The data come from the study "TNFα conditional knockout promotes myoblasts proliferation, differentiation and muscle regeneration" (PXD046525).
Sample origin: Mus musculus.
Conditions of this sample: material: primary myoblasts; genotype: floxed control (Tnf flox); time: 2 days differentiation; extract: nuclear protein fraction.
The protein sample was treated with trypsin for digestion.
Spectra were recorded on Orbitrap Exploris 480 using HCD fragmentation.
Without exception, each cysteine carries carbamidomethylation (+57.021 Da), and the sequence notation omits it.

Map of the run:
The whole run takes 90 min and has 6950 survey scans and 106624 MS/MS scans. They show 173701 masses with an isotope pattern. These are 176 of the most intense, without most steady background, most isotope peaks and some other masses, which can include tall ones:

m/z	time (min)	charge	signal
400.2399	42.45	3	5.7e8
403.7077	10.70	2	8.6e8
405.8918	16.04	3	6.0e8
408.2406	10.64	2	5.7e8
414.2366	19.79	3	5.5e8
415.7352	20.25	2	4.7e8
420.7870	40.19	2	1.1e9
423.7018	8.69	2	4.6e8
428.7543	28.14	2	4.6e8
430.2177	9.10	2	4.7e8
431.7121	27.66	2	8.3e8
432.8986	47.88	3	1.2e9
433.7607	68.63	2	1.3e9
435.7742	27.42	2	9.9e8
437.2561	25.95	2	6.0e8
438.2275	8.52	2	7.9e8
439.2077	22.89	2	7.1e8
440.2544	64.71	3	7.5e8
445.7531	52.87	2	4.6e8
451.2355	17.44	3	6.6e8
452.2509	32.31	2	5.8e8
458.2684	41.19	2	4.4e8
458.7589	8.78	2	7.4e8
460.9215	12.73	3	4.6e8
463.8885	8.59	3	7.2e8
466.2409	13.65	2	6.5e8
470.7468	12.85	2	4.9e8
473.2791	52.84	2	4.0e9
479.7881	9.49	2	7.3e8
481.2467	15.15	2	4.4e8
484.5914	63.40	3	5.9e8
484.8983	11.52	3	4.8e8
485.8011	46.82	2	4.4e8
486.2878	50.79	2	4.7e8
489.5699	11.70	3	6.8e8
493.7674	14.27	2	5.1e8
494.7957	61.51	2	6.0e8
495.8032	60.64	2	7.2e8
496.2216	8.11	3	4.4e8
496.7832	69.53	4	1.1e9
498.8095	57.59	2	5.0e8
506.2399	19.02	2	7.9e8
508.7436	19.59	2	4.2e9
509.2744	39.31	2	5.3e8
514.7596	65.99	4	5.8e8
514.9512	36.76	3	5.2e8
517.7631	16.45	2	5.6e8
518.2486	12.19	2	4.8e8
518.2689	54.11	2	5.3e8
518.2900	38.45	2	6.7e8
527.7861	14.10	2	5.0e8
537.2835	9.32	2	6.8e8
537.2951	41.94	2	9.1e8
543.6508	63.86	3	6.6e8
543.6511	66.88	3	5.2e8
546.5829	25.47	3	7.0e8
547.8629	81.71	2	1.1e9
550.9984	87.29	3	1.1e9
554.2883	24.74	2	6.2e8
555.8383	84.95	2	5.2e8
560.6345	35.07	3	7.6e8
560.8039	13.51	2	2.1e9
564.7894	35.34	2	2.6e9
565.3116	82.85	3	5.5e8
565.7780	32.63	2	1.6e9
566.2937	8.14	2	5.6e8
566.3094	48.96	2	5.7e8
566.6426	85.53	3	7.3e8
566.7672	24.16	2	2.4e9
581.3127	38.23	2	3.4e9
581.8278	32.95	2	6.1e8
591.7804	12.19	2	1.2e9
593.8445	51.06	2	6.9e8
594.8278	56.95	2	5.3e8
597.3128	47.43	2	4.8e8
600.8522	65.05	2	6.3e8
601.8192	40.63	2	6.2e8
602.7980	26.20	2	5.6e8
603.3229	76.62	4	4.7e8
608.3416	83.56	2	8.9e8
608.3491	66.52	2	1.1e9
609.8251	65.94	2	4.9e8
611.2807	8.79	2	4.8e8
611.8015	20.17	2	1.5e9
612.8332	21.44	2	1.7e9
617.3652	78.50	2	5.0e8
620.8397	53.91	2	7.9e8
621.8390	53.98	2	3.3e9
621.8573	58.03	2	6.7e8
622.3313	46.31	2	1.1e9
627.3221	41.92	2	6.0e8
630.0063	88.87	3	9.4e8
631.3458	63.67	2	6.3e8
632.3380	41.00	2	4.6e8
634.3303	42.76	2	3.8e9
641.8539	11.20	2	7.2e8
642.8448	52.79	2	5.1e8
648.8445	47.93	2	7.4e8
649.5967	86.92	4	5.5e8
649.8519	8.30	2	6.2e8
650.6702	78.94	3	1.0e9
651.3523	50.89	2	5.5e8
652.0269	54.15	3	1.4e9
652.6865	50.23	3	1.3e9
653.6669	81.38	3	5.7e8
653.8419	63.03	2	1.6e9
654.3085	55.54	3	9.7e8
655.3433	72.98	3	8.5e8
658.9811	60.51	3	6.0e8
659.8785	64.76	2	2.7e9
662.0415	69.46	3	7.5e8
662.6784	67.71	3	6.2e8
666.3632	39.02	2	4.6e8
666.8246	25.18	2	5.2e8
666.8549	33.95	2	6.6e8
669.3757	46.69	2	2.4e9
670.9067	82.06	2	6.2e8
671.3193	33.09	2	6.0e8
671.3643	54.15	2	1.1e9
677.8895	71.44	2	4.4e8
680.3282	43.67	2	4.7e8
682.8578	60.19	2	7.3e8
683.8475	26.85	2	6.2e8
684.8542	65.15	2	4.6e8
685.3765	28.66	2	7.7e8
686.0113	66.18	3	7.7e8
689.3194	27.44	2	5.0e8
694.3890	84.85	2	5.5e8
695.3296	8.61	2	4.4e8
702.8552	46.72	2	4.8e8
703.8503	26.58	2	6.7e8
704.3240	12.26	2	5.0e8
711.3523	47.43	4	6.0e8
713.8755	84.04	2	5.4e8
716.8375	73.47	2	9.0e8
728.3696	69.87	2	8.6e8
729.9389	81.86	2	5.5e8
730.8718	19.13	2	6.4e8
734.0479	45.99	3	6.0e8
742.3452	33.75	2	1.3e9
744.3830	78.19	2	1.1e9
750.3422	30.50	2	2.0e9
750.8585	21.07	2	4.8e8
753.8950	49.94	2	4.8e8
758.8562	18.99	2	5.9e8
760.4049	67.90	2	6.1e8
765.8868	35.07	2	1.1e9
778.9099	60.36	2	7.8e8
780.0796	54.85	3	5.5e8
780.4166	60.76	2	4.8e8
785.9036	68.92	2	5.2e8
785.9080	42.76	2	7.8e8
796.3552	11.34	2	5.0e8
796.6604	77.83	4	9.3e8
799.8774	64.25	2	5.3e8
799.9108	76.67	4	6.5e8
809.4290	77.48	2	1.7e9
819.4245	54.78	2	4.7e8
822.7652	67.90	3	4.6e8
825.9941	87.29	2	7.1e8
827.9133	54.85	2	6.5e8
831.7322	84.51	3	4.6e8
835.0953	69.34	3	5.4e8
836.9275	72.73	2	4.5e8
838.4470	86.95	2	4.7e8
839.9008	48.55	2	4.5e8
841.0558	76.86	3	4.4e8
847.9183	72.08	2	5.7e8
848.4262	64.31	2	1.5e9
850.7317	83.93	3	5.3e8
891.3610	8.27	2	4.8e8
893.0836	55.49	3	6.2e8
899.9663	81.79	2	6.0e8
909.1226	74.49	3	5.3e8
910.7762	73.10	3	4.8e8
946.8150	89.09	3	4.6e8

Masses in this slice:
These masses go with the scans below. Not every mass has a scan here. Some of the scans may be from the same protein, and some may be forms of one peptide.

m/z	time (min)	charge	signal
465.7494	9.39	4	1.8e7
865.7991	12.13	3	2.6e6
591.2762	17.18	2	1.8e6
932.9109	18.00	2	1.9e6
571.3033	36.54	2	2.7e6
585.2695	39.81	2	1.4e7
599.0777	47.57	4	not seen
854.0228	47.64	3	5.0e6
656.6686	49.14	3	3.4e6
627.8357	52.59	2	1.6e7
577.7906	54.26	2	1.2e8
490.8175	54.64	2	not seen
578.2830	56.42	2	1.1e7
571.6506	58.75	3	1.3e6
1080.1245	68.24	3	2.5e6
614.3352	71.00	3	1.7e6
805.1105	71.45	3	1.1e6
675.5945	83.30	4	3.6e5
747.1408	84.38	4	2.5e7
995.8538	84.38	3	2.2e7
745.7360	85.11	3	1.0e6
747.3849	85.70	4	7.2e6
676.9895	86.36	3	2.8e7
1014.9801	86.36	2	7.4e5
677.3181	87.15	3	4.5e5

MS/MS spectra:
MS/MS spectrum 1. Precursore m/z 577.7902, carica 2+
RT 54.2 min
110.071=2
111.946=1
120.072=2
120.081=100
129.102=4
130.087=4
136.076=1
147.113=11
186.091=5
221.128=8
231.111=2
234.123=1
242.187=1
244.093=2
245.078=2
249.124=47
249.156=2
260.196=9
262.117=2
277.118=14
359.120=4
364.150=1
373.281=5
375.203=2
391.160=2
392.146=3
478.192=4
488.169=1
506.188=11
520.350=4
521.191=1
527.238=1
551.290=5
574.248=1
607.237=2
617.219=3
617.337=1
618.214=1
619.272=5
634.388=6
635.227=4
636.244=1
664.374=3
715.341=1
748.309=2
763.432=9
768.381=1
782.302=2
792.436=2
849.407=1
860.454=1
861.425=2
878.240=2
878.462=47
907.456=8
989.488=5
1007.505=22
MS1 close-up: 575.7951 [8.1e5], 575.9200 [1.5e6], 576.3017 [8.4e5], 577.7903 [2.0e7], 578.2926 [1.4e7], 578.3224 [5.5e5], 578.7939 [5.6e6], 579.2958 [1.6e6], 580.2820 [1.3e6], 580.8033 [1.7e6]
Likeliest peptide: FEDENFILK
Confidence: 0.99
Source protein: Peptidyl-prolyl cis-trans isomerase A (Ppia, P17742)
Interpreted peaks:
* 120.08 = Imm-F
* 878.46 = y7
* 249.12 = a2
* 1007.51 = y8
* 277.12 = b2
* 506.19 = DENF internal
* 147.11 = y1
* 260.20 = y2
* 763.43 = y6
* 634.39 = y5
* 989.49 = y8-H2O
* 373.28 = y3
* 129.10 = y1-H2O
* 359.12 = DEN internal
* 130.09 = y1-NH3
* 520.35 = y4
* 635.23 = b5
* 392.15 = b3
* 617.22 = b5-H2O
* 245.08 = ED internal
* 244.09 = EN internal
* 861.43 = y7-NH3
* 782.30 = b6
* 262.12 = NF internal
* 607.24 = a5
* 375.20 = NFI internal
* 391.16 = ENF internal
* 860.45 = y7-H2O
* 242.19 = y2-H2O
* 364.15 = a3
* 521.19 = b4
* 234.12 = NF-CO internal

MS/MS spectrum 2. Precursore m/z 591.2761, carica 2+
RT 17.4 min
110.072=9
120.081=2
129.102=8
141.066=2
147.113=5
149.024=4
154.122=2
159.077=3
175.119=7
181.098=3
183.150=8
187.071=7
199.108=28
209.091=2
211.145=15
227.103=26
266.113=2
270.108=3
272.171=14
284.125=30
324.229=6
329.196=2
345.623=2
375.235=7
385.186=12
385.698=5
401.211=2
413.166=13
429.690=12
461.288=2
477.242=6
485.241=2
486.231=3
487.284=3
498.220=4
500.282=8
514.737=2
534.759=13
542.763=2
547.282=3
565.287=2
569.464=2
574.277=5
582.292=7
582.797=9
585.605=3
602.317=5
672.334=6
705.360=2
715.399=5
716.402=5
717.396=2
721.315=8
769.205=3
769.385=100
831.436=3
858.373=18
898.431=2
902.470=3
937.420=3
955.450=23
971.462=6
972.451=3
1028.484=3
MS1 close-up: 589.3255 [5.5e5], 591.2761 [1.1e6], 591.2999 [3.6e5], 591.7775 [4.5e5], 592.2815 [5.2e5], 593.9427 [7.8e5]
Likeliest peptide: (+26.02)-EAGEPGDVEPR
Confidence: 0.85
Source protein: Ras GTPase-activating protein-binding protein 1 (G3bp1, P97855)
Interpreted peaks:
* 769.39 = y7
* 284.13 = b3
* 199.11 = a2
* 227.10 = b2
* 955.45 = y9
* 272.17 = y2
* 413.17 = b4
* 500.28 = y4
* 175.12 = y1
* 187.07 = GE internal
* 672.33 = y6
* 498.22 = PGDVE internal
* 159.08 = GE-CO internal
* 270.11 = PGD internal
* 898.43 = y8
* 209.09 = b2-H2O
* 401.21 = y3
* 266.11 = b3-H2O

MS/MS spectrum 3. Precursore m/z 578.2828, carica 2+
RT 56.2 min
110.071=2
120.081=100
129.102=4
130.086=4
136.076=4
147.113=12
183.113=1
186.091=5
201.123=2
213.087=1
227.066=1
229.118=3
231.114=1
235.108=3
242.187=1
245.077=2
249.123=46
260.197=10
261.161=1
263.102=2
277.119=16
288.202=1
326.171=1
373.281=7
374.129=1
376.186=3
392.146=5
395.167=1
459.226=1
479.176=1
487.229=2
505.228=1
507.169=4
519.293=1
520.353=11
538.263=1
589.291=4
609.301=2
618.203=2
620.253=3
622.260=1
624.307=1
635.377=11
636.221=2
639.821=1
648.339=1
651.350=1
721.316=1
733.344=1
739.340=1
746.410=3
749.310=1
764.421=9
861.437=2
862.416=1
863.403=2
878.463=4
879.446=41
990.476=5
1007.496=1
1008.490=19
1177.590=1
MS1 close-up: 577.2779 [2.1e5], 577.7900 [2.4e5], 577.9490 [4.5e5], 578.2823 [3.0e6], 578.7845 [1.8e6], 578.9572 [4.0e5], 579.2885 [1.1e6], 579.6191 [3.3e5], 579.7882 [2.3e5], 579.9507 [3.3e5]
Compared with scan 1, the neutral mass is about 0.99 Da heavier. Shared peaks include that scan's b2, b3, y1, y2, y3 and y4. Moved by the same mass: scan 1's b5 to 636.22, y5 to 635.38, y6 to 764.42, y7 to 879.45, y8 to 1008.49.
Likeliest peptide: FEDEN(+0.98)FILK
Confidence: 0.99
Source protein: Peptidyl-prolyl cis-trans isomerase A (Ppia, P17742)
Interpreted peaks:
* 120.08 = Imm-F
* 249.12 = a2
* 879.45 = y7
* 1008.49 = y8
* 277.12 = b2
* 147.11 = y1
* 520.35 = y4
* 635.38 = y5
* 260.20 = y2
* 764.42 = y6
* 373.28 = y3
* 990.48 = y8-H2O
* 392.15 = b3
* 129.10 = y1-H2O
* 130.09 = y1-NH3
* 235.11 = N(+0.98)F-CO internal
* 746.41 = y6-H2O
* 376.19 = N(+0.98)FI internal
* 618.20 = b5-H2O
* 245.08 = ED internal
* 861.44 = y7-H2O
* 263.10 = N(+0.98)F internal
* 636.22 = b5
* 242.19 = y2-H2O
* 862.42 = y7-NH3
* 261.16 = FI internal
* 227.07 = ED-H2O internal
* 505.23 = EN(+0.98)FI internal

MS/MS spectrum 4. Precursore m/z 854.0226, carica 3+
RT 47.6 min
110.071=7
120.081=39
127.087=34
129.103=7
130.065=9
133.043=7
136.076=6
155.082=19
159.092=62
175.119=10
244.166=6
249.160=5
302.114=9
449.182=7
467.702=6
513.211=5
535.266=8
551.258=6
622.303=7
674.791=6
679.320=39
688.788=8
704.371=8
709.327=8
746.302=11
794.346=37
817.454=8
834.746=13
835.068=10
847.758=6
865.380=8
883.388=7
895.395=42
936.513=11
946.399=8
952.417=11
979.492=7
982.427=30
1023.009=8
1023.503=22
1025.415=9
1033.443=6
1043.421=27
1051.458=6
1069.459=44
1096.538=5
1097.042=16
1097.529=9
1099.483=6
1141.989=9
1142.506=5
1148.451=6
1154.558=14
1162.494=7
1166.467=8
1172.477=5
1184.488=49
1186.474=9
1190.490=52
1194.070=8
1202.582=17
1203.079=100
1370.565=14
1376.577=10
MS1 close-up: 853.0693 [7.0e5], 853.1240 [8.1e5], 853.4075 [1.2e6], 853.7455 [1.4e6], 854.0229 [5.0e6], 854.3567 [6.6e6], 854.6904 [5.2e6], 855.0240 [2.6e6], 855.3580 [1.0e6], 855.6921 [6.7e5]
Likeliest peptide: N(+0.98)GAGLHSASSCFWDSSTDGSCTVR
Confidence: 0.95
Source protein: Dynein light chain Tctex-type 1 (Dynlt1, P51807)
Interpreted peaks:
* 159.09 = Imm-W
* 1190.49 = b12
* 1184.49 = y11
* 1069.46 = y10
* 895.40 = y8
* 679.32 = y6
* 120.08 = Imm-F
* 794.35 = y7
* 982.43 = y9
* 1043.42 = b11
* 1370.57 = y12
* 746.30 = b14^2
* 175.12 = y1
* 1376.58 = b13
* 302.11 = WD internal
* 1025.42 = b11-H2O
* 688.79 = b13^2
* 865.38 = b10-H2O
* 1166.47 = y11-H2O
* 535.27 = y4
* 709.33 = b8
* 110.07 = Imm-H
* 449.18 = FWD internal
* 1162.49 = a12
* 883.39 = b10
* 622.30 = y5
* 133.04 = Imm-C(cam)
* 551.26 = b6
* 1051.46 = y10-H2O
* 513.21 = b11-H2O^2
* 1172.48 = b12-H2O

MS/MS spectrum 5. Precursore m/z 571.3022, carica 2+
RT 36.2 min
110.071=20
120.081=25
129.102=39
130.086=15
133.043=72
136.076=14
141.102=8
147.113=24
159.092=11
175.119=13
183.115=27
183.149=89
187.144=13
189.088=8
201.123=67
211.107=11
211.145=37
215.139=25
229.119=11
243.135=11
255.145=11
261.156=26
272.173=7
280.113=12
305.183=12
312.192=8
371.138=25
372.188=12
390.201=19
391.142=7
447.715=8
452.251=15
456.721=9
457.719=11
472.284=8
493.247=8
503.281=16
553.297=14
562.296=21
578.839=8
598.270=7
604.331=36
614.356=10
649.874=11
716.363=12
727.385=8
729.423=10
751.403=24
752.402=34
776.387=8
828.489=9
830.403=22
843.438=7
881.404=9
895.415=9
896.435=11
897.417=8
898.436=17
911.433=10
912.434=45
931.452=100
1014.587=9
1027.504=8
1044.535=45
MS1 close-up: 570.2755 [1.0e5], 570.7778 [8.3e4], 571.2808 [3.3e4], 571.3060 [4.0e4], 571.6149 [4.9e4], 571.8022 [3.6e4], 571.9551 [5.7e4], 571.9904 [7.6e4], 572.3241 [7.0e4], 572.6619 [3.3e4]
Likeliest peptide: PLTNYTFGTK
Confidence: 0.99
Source protein: Cleavage and polyadenylation specificity factor subunit 5 (Nudt21, Q9CQF3)
Interpreted peaks:
* 931.45 = y8
* 183.15 = a2
* 1044.54 = y9
* 129.10 = y1-H2O
* 211.15 = b2
* 120.08 = Imm-F
* 147.11 = y1
* 830.40 = y7
* 562.30 = precursor-H2O^2
* 452.25 = y4
* 130.09 = y1-NH3
* 553.30 = y5
* 136.08 = Imm-Y
* 716.36 = y6
* 305.18 = y3
* 457.72 = y8-NH3^2
* 1027.50 = y9-NH3
* 312.19 = b3

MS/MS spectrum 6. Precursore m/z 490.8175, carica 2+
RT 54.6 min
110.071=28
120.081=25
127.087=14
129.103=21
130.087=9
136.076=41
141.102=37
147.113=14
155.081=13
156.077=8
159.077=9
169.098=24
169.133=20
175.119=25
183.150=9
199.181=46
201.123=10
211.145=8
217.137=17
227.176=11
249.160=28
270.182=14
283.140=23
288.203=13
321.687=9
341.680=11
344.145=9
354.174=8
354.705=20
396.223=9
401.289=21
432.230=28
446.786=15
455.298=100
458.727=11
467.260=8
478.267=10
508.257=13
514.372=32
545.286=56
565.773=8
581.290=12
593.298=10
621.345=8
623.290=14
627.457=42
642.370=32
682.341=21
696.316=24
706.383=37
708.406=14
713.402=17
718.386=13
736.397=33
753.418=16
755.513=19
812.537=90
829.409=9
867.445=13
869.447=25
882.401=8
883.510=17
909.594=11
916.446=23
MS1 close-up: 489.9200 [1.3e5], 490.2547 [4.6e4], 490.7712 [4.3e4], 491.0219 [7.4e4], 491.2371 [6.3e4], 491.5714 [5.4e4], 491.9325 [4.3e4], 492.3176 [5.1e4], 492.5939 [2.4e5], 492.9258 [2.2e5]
Likeliest peptide: GPAQLILIR
Confidence: 0.90
Source protein: T cell receptor alpha variable 8D-1 (Trav8d-1, Q5R1H8)
Interpreted peaks:
* 627.46 = y5
* 514.37 = y4
* 175.12 = y1
* 401.29 = y3
* 755.51 = y6
* 127.09 = a2
* 155.08 = b2
* 288.20 = y2
* 467.26 = b5
* 354.17 = b4

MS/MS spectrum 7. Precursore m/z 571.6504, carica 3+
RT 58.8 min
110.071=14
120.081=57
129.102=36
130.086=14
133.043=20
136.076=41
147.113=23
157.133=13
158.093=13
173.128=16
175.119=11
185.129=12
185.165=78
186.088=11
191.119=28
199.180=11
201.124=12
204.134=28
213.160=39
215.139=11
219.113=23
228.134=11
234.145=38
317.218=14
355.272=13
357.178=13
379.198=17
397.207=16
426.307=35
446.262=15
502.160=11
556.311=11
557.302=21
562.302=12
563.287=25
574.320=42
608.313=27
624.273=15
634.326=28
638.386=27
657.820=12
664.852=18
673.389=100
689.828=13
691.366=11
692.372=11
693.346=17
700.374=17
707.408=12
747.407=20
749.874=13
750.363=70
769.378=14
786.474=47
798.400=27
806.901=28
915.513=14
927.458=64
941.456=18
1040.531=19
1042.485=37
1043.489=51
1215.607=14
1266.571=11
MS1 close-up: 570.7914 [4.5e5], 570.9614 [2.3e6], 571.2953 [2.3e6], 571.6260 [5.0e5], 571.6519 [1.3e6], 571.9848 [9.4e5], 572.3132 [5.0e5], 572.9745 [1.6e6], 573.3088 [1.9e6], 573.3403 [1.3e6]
Likeliest peptide: KLLAPDCEIVQELGK
Confidence: 0.99
Source protein: Exosome complex component RRP40 (Exosc3, Q7TQK4)
Interpreted peaks:
* 673.39 = y6
* 927.46 = b8
* 786.47 = y7
* 574.32 = y5
* 129.10 = y1-H2O
* 426.31 = b4
* 204.13 = y2
* 638.39 = b6
* 147.11 = y1
* 133.04 = Imm-C(cam)
* 397.21 = LAPD internal
* 446.26 = y4
* 915.51 = y8
* 130.09 = y1-NH3
* 317.22 = y3
* 357.18 = VQE internal
* 355.27 = b3
* 502.16 = PDCE internal
* 556.31 = y5-H2O

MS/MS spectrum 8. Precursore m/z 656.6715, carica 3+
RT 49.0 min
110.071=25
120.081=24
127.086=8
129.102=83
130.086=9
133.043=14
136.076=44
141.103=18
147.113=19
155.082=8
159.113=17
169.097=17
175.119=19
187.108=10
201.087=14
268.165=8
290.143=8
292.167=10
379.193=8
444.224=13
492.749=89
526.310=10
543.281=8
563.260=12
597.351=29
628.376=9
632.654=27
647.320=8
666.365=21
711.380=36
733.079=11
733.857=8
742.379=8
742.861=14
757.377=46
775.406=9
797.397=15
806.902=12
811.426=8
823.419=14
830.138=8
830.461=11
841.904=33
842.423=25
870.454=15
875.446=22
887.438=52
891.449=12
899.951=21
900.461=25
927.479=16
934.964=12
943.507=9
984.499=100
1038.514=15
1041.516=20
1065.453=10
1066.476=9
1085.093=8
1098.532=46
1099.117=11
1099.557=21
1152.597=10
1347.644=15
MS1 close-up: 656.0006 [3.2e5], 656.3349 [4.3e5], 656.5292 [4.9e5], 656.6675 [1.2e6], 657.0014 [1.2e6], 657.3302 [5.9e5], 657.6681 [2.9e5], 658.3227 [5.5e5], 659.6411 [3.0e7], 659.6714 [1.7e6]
Likeliest peptide: RQQIACIGGPPNICLDR
Confidence: 0.99
Source protein: Signal transducer and activator of transcription 3 (Stat3, P42227)
Interpreted peaks:
* 984.50 = b9
* 492.75 = b9^2
* 887.44 = y7
* 1098.53 = y10
* 757.38 = b6
* 597.35 = b5
* 842.42 = y15^2
* 1041.52 = y9
* 175.12 = y1
* 927.48 = b8
* 870.45 = b7
* 133.04 = Imm-C(cam)
* 444.22 = y7^2
* 563.26 = y4
* 526.31 = b4
* 379.19 = b6^2
* 290.14 = y2

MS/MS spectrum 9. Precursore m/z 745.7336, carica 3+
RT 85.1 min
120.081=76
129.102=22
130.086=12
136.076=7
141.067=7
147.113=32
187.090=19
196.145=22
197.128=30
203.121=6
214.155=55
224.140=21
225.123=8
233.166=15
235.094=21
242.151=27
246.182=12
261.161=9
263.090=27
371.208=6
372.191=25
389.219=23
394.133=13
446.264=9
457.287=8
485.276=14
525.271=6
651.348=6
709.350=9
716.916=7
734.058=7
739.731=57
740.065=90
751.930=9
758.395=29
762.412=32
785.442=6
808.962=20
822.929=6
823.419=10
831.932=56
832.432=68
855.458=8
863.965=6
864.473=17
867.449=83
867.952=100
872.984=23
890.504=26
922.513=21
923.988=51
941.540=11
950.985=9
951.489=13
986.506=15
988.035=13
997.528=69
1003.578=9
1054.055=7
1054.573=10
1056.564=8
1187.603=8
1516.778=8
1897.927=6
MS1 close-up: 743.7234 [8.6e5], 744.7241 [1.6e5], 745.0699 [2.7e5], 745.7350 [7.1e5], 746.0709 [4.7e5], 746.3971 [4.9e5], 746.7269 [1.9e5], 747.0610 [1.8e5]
Likeliest peptide: QLFLAFNTLMDRPLEEAVK
Confidence: 0.99
Source protein: Dedicator of cytokinesis protein 5 (Dock5, B2RY04)
Interpreted peaks:
* 867.95 = y15^2 isotope
* 740.07 = precursor-NH3^3
* 867.45 = y15^2
* 120.08 = Imm-F
* 997.53 = y17^2
* 832.43 = y14^2 isotope
* 739.73 = precursor-H2O^3
* 831.93 = y14^2
* 214.16 = a2
* 923.99 = y16^2
* 147.11 = y1
* 758.40 = y13^2
* 242.15 = b2
* 372.19 = b3-NH3
* 389.22 = b3
* 129.10 = y1-H2O
* 224.14 = b2-H2O
* 986.51 = b17-H2O^2
* 233.17 = LF-CO internal
* 485.28 = b4-NH3
* 951.49 = b16-NH3^2
* 130.09 = y1-NH3
* 246.18 = y2
* 941.54 = y8
* 823.42 = y14-NH3^2
* 261.16 = LF internal
* 446.26 = y4
* 950.99 = b16-H2O^2
* 1187.60 = y10
* 225.12 = b2-NH3
* 1056.56 = y9
* 1054.06 = y18^2
* 785.44 = y7
* 371.21 = b3-H2O
* 822.93 = y14-H2O^2

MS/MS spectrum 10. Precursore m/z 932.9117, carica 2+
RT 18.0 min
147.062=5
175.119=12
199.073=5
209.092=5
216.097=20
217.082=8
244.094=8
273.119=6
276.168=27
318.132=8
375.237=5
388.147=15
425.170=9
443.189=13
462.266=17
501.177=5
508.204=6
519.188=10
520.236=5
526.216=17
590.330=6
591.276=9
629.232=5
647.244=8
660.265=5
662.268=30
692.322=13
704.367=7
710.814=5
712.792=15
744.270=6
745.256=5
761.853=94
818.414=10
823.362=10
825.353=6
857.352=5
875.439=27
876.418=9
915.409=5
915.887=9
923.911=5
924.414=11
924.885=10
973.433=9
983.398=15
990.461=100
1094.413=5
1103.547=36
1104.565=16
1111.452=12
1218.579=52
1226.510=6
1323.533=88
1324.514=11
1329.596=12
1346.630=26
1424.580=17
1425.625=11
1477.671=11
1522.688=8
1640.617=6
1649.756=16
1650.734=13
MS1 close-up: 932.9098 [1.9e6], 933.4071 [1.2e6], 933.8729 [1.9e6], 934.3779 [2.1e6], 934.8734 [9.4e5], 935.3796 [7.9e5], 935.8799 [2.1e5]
Likeliest peptide: SQGDMQDLN(+0.98)GNNQSVTR
Confidence: 0.90
Source protein: Signal transducer and activator of transcription 3 (Stat3, P42227)
Interpreted peaks:
* 990.46 = y9
* 1218.58 = y11
* 1103.55 = y10
* 875.44 = y8
* 276.17 = y2
* 1346.63 = y12
* 216.10 = b2
* 462.27 = y4
* 388.15 = b4
* 1329.60 = y12-NH3
* 175.12 = y1
* 1477.67 = y13
* 519.19 = b5
* 818.41 = y7
* 973.43 = y9-NH3
* 244.09 = QD internal
* 647.24 = b6
* 704.37 = y6
* 273.12 = b3
* 590.33 = y5
* 825.35 = y15^2
* 744.27 = b7-H2O
* 199.07 = b2-NH3
* 375.24 = y3
* 501.18 = b5-H2O
* 857.35 = b8-H2O
* 629.23 = b6-H2O
* 745.26 = b7-NH3
* 923.91 = precursor-H2O^2

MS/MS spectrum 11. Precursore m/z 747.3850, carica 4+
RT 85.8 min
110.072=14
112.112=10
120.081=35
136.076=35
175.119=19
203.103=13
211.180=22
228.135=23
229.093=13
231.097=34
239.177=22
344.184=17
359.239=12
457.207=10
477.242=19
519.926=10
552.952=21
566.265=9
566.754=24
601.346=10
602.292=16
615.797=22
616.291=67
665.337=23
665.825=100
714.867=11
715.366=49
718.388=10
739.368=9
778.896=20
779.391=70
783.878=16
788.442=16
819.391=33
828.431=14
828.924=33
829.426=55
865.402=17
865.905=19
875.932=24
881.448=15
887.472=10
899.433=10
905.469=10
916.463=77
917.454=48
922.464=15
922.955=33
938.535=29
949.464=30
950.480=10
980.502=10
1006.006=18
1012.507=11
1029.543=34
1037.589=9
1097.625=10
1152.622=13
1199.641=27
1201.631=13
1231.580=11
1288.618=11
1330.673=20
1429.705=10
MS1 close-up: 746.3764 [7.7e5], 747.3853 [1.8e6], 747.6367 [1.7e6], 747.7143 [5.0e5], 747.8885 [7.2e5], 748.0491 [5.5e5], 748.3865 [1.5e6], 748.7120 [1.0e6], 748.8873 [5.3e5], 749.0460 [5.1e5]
Likeliest peptide: HVDAHATLN(+0.98)DGVVVQVMGLLSNNNQALR
Confidence: 0.80
Source protein: Ras GTPase-activating protein-binding protein 1 (G3bp1, P97855), if the peptide is right
Interpreted peaks:
* 665.83 = b13^2
* 916.46 = y8
* 779.39 = b15^2
* 616.29 = b12^2
* 829.43 = y7
* 715.37 = b14^2
* 917.45 = y26^3
* 1029.54 = y9
* 828.92 = b16^2
* 922.96 = b18^2
* 1199.64 = y11
* 566.75 = b11^2
* 228.14 = VQ internal
* 552.95 = b16^3
* 1330.67 = y12
* 477.24 = b14^3
* 175.12 = y1
* 110.07 = Imm-H
* 229.09 = NN internal
* 359.24 = y3
* 1231.58 = b12
* 1012.51 = y9-NH3
* 899.43 = y8-NH3
* 1429.71 = b14
* 519.93 = b15^3
* 601.35 = y5
* 950.48 = y27^3

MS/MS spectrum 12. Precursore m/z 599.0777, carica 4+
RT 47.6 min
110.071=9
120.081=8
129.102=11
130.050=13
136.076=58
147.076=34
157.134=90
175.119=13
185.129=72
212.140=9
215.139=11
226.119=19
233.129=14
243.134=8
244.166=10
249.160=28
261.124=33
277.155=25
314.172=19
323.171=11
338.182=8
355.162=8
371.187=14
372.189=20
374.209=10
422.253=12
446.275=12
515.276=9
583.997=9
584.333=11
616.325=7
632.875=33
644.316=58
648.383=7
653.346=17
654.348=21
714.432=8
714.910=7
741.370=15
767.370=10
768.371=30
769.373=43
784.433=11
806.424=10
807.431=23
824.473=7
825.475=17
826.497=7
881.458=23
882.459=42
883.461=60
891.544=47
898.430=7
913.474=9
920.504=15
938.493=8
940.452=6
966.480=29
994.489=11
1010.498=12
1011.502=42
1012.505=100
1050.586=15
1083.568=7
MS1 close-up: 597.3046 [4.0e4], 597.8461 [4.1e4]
Likeliest peptide: RPNFEPPQYPYIPAHITKPK
Confidence: 0.85
Source protein: Cleavage and polyadenylation specificity factor subunit 5 (Nudt21, Q9CQF3)
Interpreted peaks:
* 136.08 = Imm-Y
* 644.32 = b5
* 891.54 = y8
* 632.88 = y11^2
* 966.48 = b8
* 741.37 = b6
* 371.19 = b6^2
* 422.25 = y11^3
* 446.28 = y8^2
* 584.33 = y15^3 isotope
* 129.10 = y1-H2O
* 323.17 = PPQ internal
* 374.21 = PYI internal
* 244.17 = y2
* 515.28 = b4
* 584.00 = y15^3
* 110.07 = Imm-H
* 120.08 = Imm-F
* 648.38 = PAHITK internal
* 616.33 = a5

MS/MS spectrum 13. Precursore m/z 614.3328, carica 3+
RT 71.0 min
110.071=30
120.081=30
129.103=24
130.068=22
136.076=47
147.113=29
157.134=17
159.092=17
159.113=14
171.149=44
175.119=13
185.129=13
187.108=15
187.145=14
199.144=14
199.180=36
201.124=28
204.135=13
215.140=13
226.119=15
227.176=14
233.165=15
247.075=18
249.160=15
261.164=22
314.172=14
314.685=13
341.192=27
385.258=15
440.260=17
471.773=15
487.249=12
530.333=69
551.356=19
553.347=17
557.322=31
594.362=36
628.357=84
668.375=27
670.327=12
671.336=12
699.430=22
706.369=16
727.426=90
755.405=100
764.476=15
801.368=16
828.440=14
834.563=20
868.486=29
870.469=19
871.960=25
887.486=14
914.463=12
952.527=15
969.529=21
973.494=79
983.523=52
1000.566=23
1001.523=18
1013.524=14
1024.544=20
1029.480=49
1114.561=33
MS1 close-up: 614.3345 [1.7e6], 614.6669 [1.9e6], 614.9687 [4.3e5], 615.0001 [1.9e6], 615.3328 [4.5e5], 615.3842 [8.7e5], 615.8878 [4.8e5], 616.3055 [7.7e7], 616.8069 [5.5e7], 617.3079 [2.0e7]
Likeliest peptide: RPFGVAVMDISDIVHGK
Confidence: 0.99
Source protein: Dedicator of cytokinesis protein 5 (Dock5, B2RY04)
Interpreted peaks:
* 755.41 = y7
* 727.43 = b7
* 628.36 = b6
* 973.49 = b9
* 983.52 = y9
* 1114.56 = y10
* 557.32 = b5
* 120.08 = Imm-F
* 110.07 = Imm-H
* 147.11 = y1
* 868.49 = y8
* 201.12 = IS internal
* 341.19 = y3
* 668.38 = y6
* 129.10 = y1-H2O
* 699.43 = a7
* 247.08 = MD internal
* 553.35 = y5
* 440.26 = y4
* 187.11 = y2-NH3
* 204.14 = y2
* 314.69 = b6^2
* 487.25 = b9^2

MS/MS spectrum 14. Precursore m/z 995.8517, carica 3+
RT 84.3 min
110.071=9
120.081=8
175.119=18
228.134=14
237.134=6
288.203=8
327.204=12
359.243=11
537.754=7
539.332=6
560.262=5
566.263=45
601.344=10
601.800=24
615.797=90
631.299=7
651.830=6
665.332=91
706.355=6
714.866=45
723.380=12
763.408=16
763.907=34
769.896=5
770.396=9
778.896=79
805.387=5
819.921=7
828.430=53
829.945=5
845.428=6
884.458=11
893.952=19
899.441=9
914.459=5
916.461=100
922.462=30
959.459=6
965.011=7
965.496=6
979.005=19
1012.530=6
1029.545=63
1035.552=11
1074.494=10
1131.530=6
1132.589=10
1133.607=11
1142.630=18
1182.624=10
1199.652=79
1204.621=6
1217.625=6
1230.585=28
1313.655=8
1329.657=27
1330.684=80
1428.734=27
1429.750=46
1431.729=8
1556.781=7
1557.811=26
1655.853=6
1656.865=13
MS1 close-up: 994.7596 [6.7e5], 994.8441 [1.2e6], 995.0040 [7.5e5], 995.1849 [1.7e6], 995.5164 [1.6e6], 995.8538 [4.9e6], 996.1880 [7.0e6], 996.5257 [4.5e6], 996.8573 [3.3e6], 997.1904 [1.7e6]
Likeliest peptide: HVDAHATLNDGVVVQVMGLLSNNNQALR
Confidence: 0.99
Source protein: Ras GTPase-activating protein-binding protein 1 (G3bp1, P97855)
Interpreted peaks:
* 916.46 = y8
* 665.33 = b13^2
* 615.80 = b12^2
* 1330.68 = y12
* 778.90 = b15^2
* 1199.65 = y11
* 1029.55 = y9
* 828.43 = b16^2
* 1429.75 = y13
* 714.87 = b14^2
* 566.26 = b11^2
* 922.46 = b18^2
* 1230.59 = b12
* 1329.66 = b13
* 1428.73 = b14
* 1557.81 = y14
* 979.01 = b19^2
* 893.95 = b17^2
* 1142.63 = y10
* 175.12 = y1
* 228.13 = LN internal
* 327.20 = VVQ internal
* 359.24 = y3
* 1035.55 = b20^2
* 601.34 = y5
* 1074.49 = b10
* 1182.62 = y11-NH3
* 110.07 = Imm-H
* 899.44 = y8-NH3
* 770.40 = b15-H2O^2 isotope
* 288.20 = y2
* 1313.66 = y12-NH3
* 1556.78 = b15
* 631.30 = b6
* 819.92 = b16-NH3^2
* 537.75 = b10^2
* 237.13 = b2
* 706.36 = b14-NH3^2
* 1131.53 = b11
* 1655.85 = b16
* 845.43 = b8
* 959.46 = b9
* 1012.53 = y9-NH3
* 560.26 = b5
* 769.90 = b15-H2O^2

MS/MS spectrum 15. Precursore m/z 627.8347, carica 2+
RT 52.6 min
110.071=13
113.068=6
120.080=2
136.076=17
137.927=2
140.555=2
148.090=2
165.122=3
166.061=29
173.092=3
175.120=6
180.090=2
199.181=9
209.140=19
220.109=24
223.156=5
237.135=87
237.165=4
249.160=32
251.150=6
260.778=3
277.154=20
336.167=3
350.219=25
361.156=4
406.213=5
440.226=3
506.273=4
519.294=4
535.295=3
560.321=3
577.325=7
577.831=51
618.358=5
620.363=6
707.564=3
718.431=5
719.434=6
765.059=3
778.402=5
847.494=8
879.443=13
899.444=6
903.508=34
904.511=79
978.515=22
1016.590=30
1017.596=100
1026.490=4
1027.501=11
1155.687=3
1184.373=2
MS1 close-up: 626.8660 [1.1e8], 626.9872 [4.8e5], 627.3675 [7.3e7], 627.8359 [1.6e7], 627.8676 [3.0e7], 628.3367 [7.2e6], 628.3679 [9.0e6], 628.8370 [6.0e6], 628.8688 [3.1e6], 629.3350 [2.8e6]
Likeliest peptide: YIVTCVIMQK
Confidence: 0.99
Source protein: Dynein light chain Tctex-type 1 (Dynlt1, P51807)
Interpreted peaks:
* 249.16 = a2
* 978.52 = y8
* 277.15 = b2
* 136.08 = Imm-Y
* 879.44 = y7
* 618.36 = y5
* 778.40 = y6
* 406.21 = y3
* 519.29 = y4
* 440.23 = y7^2
Probable second peptide in the scan: VHIGQVIMSIR [z=2] - y1 175.12, b2 237.14, b3 350.22, y4 506.27, b5 535.30, y6 718.43, y8 903.51, y9 1016.59

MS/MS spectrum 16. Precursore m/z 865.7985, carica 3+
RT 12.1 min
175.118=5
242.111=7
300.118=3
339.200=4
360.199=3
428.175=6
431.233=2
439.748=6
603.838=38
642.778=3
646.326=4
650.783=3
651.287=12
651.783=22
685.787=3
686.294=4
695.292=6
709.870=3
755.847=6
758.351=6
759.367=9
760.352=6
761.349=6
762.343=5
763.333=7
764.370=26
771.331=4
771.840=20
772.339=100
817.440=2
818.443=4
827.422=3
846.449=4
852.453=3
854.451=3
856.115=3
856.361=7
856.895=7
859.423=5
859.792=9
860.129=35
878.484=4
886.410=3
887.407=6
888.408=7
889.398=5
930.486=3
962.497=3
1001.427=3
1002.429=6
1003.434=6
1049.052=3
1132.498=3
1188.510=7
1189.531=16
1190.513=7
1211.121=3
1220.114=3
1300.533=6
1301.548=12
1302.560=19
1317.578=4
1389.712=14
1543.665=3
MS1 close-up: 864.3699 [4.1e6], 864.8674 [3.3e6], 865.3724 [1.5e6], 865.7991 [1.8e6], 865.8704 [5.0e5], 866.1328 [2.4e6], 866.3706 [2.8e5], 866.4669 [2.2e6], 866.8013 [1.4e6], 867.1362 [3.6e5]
Likeliest peptide: VPASQPRPESKPDSQIPPQRPQR
Confidence: 0.90
Source protein: Ras GTPase-activating protein-binding protein 1 (G3bp1, P97855)
Interpreted peaks:
* 603.84 = y10^2
* 860.13 = precursor-NH3^3
* 1389.71 = b13
* 859.79 = precursor-H2O^3
* 439.75 = y7^2
* 428.18 = PDSQ internal
* 175.12 = y1
* 339.20 = QIP internal
* 878.48 = y7
* 1211.12 = b22^2
* 360.20 = b7-NH3^2
* 930.49 = y16^2
* 709.87 = y12^2
* 300.12 = PDS internal
* 962.50 = b9
* 817.44 = y14^2
* 431.23 = y7-NH3^2

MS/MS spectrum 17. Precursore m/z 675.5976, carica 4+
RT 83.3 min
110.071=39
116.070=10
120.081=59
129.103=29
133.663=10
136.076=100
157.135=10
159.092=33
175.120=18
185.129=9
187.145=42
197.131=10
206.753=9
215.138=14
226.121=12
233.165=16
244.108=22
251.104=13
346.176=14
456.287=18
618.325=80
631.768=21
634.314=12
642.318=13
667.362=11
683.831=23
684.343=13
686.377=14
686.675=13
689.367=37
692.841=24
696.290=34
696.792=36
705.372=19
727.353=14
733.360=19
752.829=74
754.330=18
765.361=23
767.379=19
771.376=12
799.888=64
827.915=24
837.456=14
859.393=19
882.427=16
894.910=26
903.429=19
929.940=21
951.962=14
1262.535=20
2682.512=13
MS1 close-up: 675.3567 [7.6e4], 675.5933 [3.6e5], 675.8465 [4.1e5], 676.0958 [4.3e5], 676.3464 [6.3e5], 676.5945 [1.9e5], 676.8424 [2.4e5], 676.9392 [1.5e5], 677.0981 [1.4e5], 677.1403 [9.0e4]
Likeliest peptide: TIQQTLILANVLEACEHMTTEQR
Confidence: 0.90
Source protein: Exosome complex component RRP40 (Exosc3, Q7TQK4)
Interpreted peaks:
* 752.83 = y12^2
* 187.15 = a2
* 110.07 = Imm-H
* 696.79 = y11^2 isotope
* 696.29 = y11^2
* 894.91 = y15^2
* 765.36 = y6
* 631.77 = y10^2
* 1262.54 = y10
* 859.39 = y14^2
* 456.29 = QTLI internal
* 175.12 = y1
* 215.14 = b2
* 634.31 = y5
* 197.13 = b2-H2O

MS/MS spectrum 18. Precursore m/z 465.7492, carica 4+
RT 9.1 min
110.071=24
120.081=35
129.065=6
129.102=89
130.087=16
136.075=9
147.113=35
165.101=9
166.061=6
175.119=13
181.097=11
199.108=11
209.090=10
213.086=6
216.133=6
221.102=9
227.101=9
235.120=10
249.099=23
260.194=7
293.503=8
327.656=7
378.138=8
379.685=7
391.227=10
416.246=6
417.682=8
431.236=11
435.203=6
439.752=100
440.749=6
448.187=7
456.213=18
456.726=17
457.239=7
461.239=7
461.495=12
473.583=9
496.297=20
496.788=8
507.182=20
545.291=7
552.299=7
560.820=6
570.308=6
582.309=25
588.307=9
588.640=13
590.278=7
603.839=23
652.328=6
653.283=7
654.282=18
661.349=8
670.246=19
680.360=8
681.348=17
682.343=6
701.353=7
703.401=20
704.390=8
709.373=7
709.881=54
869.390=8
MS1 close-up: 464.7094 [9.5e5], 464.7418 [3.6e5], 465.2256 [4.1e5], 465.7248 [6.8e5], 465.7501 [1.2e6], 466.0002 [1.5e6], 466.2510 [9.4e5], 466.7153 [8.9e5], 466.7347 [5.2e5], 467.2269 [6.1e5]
Compared with scan 16, this peptide measures about 735.41 Da lighter. Recurring here: that scan's y1, y7^2, y10^2 and y12^2.
Likeliest peptide: PESKPDSQIPPQRPQR
Confidence: 0.99
Source protein: Ras GTPase-activating protein-binding protein 1 (G3bp1, P97855)
Interpreted peaks:
* 439.75 = y7^2
* 709.88 = y12^2
* 603.84 = y10^2
* 496.30 = y8^2
* 175.12 = y1
* 588.64 = y15^3 isotope
* 461.50 = precursor-NH3^4
* 431.24 = y7-NH3^2
* 199.11 = a2
* 209.09 = b2-H2O
* 391.23 = y6^2
* 227.10 = b2
* 588.31 = y15^3
* 473.58 = y12^3
* 293.50 = y7^3
* 869.39 = b8
* 661.35 = y11^2
* 545.29 = y14^3
* 701.35 = y12-NH3^2
* 461.24 = precursor-H2O^4
* 327.66 = b6^2
* 435.20 = b8^2

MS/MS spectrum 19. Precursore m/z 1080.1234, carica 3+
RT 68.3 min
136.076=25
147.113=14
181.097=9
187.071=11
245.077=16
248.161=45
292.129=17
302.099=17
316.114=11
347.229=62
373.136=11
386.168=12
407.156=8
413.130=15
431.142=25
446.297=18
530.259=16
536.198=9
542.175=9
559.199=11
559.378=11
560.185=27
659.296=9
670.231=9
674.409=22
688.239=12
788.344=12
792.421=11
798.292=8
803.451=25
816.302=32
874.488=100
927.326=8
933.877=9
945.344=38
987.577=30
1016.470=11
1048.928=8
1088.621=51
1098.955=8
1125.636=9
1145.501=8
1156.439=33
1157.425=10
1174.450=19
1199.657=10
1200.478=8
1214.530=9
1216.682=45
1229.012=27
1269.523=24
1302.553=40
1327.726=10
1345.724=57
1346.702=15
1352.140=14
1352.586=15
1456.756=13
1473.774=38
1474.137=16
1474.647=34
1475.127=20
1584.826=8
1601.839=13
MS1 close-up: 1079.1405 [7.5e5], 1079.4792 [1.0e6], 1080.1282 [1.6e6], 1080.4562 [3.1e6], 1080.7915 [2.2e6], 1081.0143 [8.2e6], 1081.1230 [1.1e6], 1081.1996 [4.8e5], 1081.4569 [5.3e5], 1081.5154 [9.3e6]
Likeliest peptide: YQDEVFGGFVTEPQEESEEEVEEPEER, carrying a sodium ion in place of a proton (+21.982 Da) at an undetermined site
Confidence: 0.40
Source protein: Ras GTPase-activating protein-binding protein 1 (G3bp1, P97855), if the peptide is right
Interpreted peaks:
* 1302.55 = y22^2
* 1474.65 = y25^2 isotope
* 1229.01 = y21^2
* 136.08 = Imm-Y
* 292.13 = b2
* 530.26 = y4
* 1474.14 = y25^2
* 386.17 = y6-NH3^2
* 788.34 = y6
* 1016.47 = y8
* 536.20 = b4
* 659.30 = y5
* 1048.93 = y17^2
* 1145.50 = y9
* 407.16 = b3

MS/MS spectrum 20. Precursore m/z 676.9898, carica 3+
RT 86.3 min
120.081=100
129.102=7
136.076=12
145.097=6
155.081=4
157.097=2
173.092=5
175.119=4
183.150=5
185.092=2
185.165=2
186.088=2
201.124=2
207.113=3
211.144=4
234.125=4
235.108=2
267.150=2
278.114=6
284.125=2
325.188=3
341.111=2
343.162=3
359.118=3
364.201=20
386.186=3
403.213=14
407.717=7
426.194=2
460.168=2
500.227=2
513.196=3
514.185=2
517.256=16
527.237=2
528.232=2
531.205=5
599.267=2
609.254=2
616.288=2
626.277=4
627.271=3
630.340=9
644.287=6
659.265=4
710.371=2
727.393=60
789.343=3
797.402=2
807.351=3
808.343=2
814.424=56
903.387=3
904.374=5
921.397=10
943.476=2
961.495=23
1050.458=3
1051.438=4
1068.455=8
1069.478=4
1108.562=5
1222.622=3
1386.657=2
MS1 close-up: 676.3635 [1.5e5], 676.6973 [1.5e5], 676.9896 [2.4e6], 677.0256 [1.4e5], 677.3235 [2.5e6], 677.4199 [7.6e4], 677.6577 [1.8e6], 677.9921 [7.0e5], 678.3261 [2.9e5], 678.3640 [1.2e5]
Likeliest peptide: ATENDIYNFFSPLNPMR
Confidence: 0.99
Source protein: Heterogeneous nuclear ribonucleoprotein H2 (Hnrnph2, P70333)
Interpreted peaks:
* 120.08 = Imm-F
* 727.39 = y6
* 814.42 = y7
* 961.50 = y8
* 364.20 = y6^2
* 517.26 = y4
* 403.21 = y3
* 136.08 = Imm-Y
* 921.40 = b8
* 630.34 = y5
* 1068.46 = b9
* 407.72 = y7^2
* 278.11 = YN internal
* 644.29 = b6
* 145.10 = a2
* 531.21 = b5
* 183.15 = PL-CO internal
* 1108.56 = y9
* 173.09 = b2
* 904.37 = b8-NH3
* 1051.44 = b9-NH3
* 626.28 = b6-H2O
* 155.08 = b2-H2O
* 175.12 = y1
* 211.14 = PL internal
* 386.19 = y3-NH3
* 807.35 = b7
* 359.12 = END internal
* 343.16 = NDI internal
* 1050.46 = b9-H2O
* 903.39 = b8-H2O
* 325.19 = PLN internal
* 513.20 = b5-H2O
* 207.11 = FS-CO internal
* 789.34 = b7-H2O
* 284.13 = b3-H2O
* 235.11 = FS internal
* 185.09 = SP internal
* 797.40 = y7-NH3
* 943.48 = y8-H2O
* 710.37 = y6-NH3
* 460.17 = TEND internal
* 500.23 = y4-NH3
* 341.11 = END-H2O internal
* 157.10 = SP-CO internal

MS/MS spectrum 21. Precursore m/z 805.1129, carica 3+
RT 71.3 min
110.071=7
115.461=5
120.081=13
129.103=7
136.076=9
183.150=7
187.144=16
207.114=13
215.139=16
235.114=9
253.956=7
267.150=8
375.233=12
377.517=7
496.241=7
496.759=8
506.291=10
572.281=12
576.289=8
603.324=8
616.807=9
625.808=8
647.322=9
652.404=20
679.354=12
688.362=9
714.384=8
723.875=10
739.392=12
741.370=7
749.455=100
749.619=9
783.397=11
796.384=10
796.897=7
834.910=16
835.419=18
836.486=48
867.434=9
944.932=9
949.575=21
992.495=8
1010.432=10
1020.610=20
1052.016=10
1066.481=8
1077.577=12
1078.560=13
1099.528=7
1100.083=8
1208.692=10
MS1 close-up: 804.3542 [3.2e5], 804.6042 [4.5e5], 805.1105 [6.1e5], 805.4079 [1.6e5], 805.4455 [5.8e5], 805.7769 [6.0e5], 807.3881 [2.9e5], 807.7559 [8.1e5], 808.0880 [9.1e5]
Likeliest peptide: LTPFHSPSPLQSTALSPPPLTPK
Confidence: 0.90
Source protein: Dedicator of cytokinesis protein 5 (Dock5, B2RY04)
Interpreted peaks:
* 749.46 = y7
* 836.49 = y8
* 949.58 = y9
* 1020.61 = y10
* 652.40 = y6
* 215.14 = b2
* 187.14 = a2
* 120.08 = Imm-F
* 1077.58 = b10
* 375.23 = y7^2
* 1208.69 = y12
* 723.88 = b14-H2O^2
* 867.43 = b8
* 688.36 = b13-H2O^2
* 1100.08 = y21^2
* 603.32 = b11^2
* 129.10 = y1-H2O
* 110.07 = Imm-H

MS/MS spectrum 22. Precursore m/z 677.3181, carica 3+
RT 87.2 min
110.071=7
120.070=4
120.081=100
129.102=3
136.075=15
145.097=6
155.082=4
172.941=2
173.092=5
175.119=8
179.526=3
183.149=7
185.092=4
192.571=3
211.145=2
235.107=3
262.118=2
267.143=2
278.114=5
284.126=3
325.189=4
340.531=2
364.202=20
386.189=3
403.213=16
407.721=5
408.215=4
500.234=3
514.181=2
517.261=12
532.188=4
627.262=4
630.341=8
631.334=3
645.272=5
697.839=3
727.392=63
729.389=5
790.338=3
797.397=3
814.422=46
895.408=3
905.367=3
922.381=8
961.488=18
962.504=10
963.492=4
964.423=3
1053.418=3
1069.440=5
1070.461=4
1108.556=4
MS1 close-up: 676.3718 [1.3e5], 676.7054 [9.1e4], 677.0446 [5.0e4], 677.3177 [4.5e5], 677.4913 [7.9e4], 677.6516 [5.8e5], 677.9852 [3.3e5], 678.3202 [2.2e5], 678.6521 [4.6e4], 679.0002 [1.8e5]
Against scan 20, this peptide measures about 0.98 Da heavier. The peaks in common include that scan's y4, y5, y6, y6^2, y7, y7^2, y8 and y9. Moved by the same mass: scan 20's b5 to 532.19, b6 to 645.27, b8 to 922.38, b9 to 1069.44.
Likeliest peptide: ATEN(+0.98)DIYNFFSPLNPMR
Confidence: 0.98
Source protein: Heterogeneous nuclear ribonucleoprotein H2 (Hnrnph2, P70333)
Interpreted peaks:
* 120.08 = Imm-F
* 727.39 = y6
* 814.42 = y7
* 364.20 = y6^2
* 961.49 = y8
* 403.21 = y3
* 136.08 = Imm-Y
* 517.26 = y4
* 630.34 = y5
* 922.38 = b8
* 175.12 = y1
* 183.15 = PL-CO internal
* 145.10 = a2
* 645.27 = b6
* 407.72 = y7^2
* 278.11 = YN internal
* 173.09 = b2
* 1069.44 = b9
* 1108.56 = y9
* 627.26 = b6-H2O
* 185.09 = SP internal
* 155.08 = b2-H2O
* 532.19 = b5
* 325.19 = PLN internal
* 500.23 = y4-NH3
* 797.40 = y7-NH3
* 790.34 = b7-H2O
* 235.11 = FS internal
* 386.19 = y3-NH3
* 284.13 = b3-H2O
* 211.15 = PL internal
* 514.18 = b5-H2O
* 262.12 = NF internal

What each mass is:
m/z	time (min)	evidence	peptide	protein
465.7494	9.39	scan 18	PESKPDSQIPPQRPQR	G3bp1
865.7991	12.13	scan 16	VPASQPRPESKPDSQIPPQRPQR	G3bp1
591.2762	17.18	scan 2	(+26.02)-EAGEPGDVEPR	G3bp1
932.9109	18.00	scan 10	SQGDMQDLN(+0.98)GNNQSVTR	Stat3
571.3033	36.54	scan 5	PLTNYTFGTK	Nudt21
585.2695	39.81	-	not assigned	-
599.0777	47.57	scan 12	RPNFEPPQYPYIPAHITKPK	Nudt21
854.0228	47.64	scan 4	N(+0.98)GAGLHSASSCFWDSSTDGSCTVR	Dynlt1
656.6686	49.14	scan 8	RQQIACIGGPPNICLDR	Stat3
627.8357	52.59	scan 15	YIVTCVIMQK	Dynlt1
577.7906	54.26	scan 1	FEDENFILK	Ppia
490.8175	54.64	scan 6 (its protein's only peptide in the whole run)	GPAQLILIR	Trav8d-1 (rests on one peptide)
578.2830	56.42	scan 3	FEDEN(+0.98)FILK	Ppia
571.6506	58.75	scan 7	KLLAPDCEIVQELGK	Exosc3
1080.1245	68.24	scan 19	YQDEVFGGFVTEPQEESEEEVEEPEER plus a sodium ion in place of a proton (+21.982 Da), site not determined (only a guess)	G3bp1, if the peptide is right
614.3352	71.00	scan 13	RPFGVAVMDISDIVHGK	Dock5
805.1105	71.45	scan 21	LTPFHSPSPLQSTALSPPPLTPK	Dock5
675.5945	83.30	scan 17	TIQQTLILANVLEACEHMTTEQR	Exosc3
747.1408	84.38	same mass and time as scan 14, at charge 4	HVDAHATLNDGVVVQVMGLLSNNNQALR	G3bp1
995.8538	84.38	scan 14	HVDAHATLNDGVVVQVMGLLSNNNQALR	G3bp1
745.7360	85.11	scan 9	QLFLAFNTLMDRPLEEAVK	Dock5
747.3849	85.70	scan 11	HVDAHATLN(+0.98)DGVVVQVMGLLSNNNQALR (uncertain)	G3bp1, if the peptide is right
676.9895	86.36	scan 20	ATENDIYNFFSPLNPMR	Hnrnph2
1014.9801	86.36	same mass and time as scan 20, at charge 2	ATENDIYNFFSPLNPMR	Hnrnph2
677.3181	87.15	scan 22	ATEN(+0.98)DIYNFFSPLNPMR	Hnrnph2

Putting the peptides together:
- Scans 2, 14, 16 and 18: 4 peptides of Ras GTPase-activating protein-binding protein 1 (G3bp1, P97855). These scans cover residues 79-106, 275-297 and 319-329 of its 465 residues. Scans 11 and 19 may belong here too.
- Scans 4 and 15: 2 peptides of Dynein light chain Tctex-type 1 (Dynlt1, P51807). These scans cover residues 63-96 of its 113 residues.
- Scans 5 and 12: 2 peptides of Cleavage and polyadenylation specificity factor subunit 5 (Nudt21, Q9CQF3). These scans cover residues 41-50 and 150-169 of its 227 residues.
- Scans 7 and 17: 2 peptides of Exosome complex component RRP40 (Exosc3, Q7TQK4). These scans cover residues 208-222 and 242-264 of its 274 residues.
- Scans 8 and 10: 2 peptides of Signal transducer and activator of transcription 3 (Stat3, P42227). These scans cover residues 181-197 and 246-262 of its 770 residues.
- Scans 9, 13 and 21: 3 peptides of Dedicator of cytokinesis protein 5 (Dock5, B2RY04). These scans cover residues 320-336, 793-811 and 1773-1795 of its 1868 residues.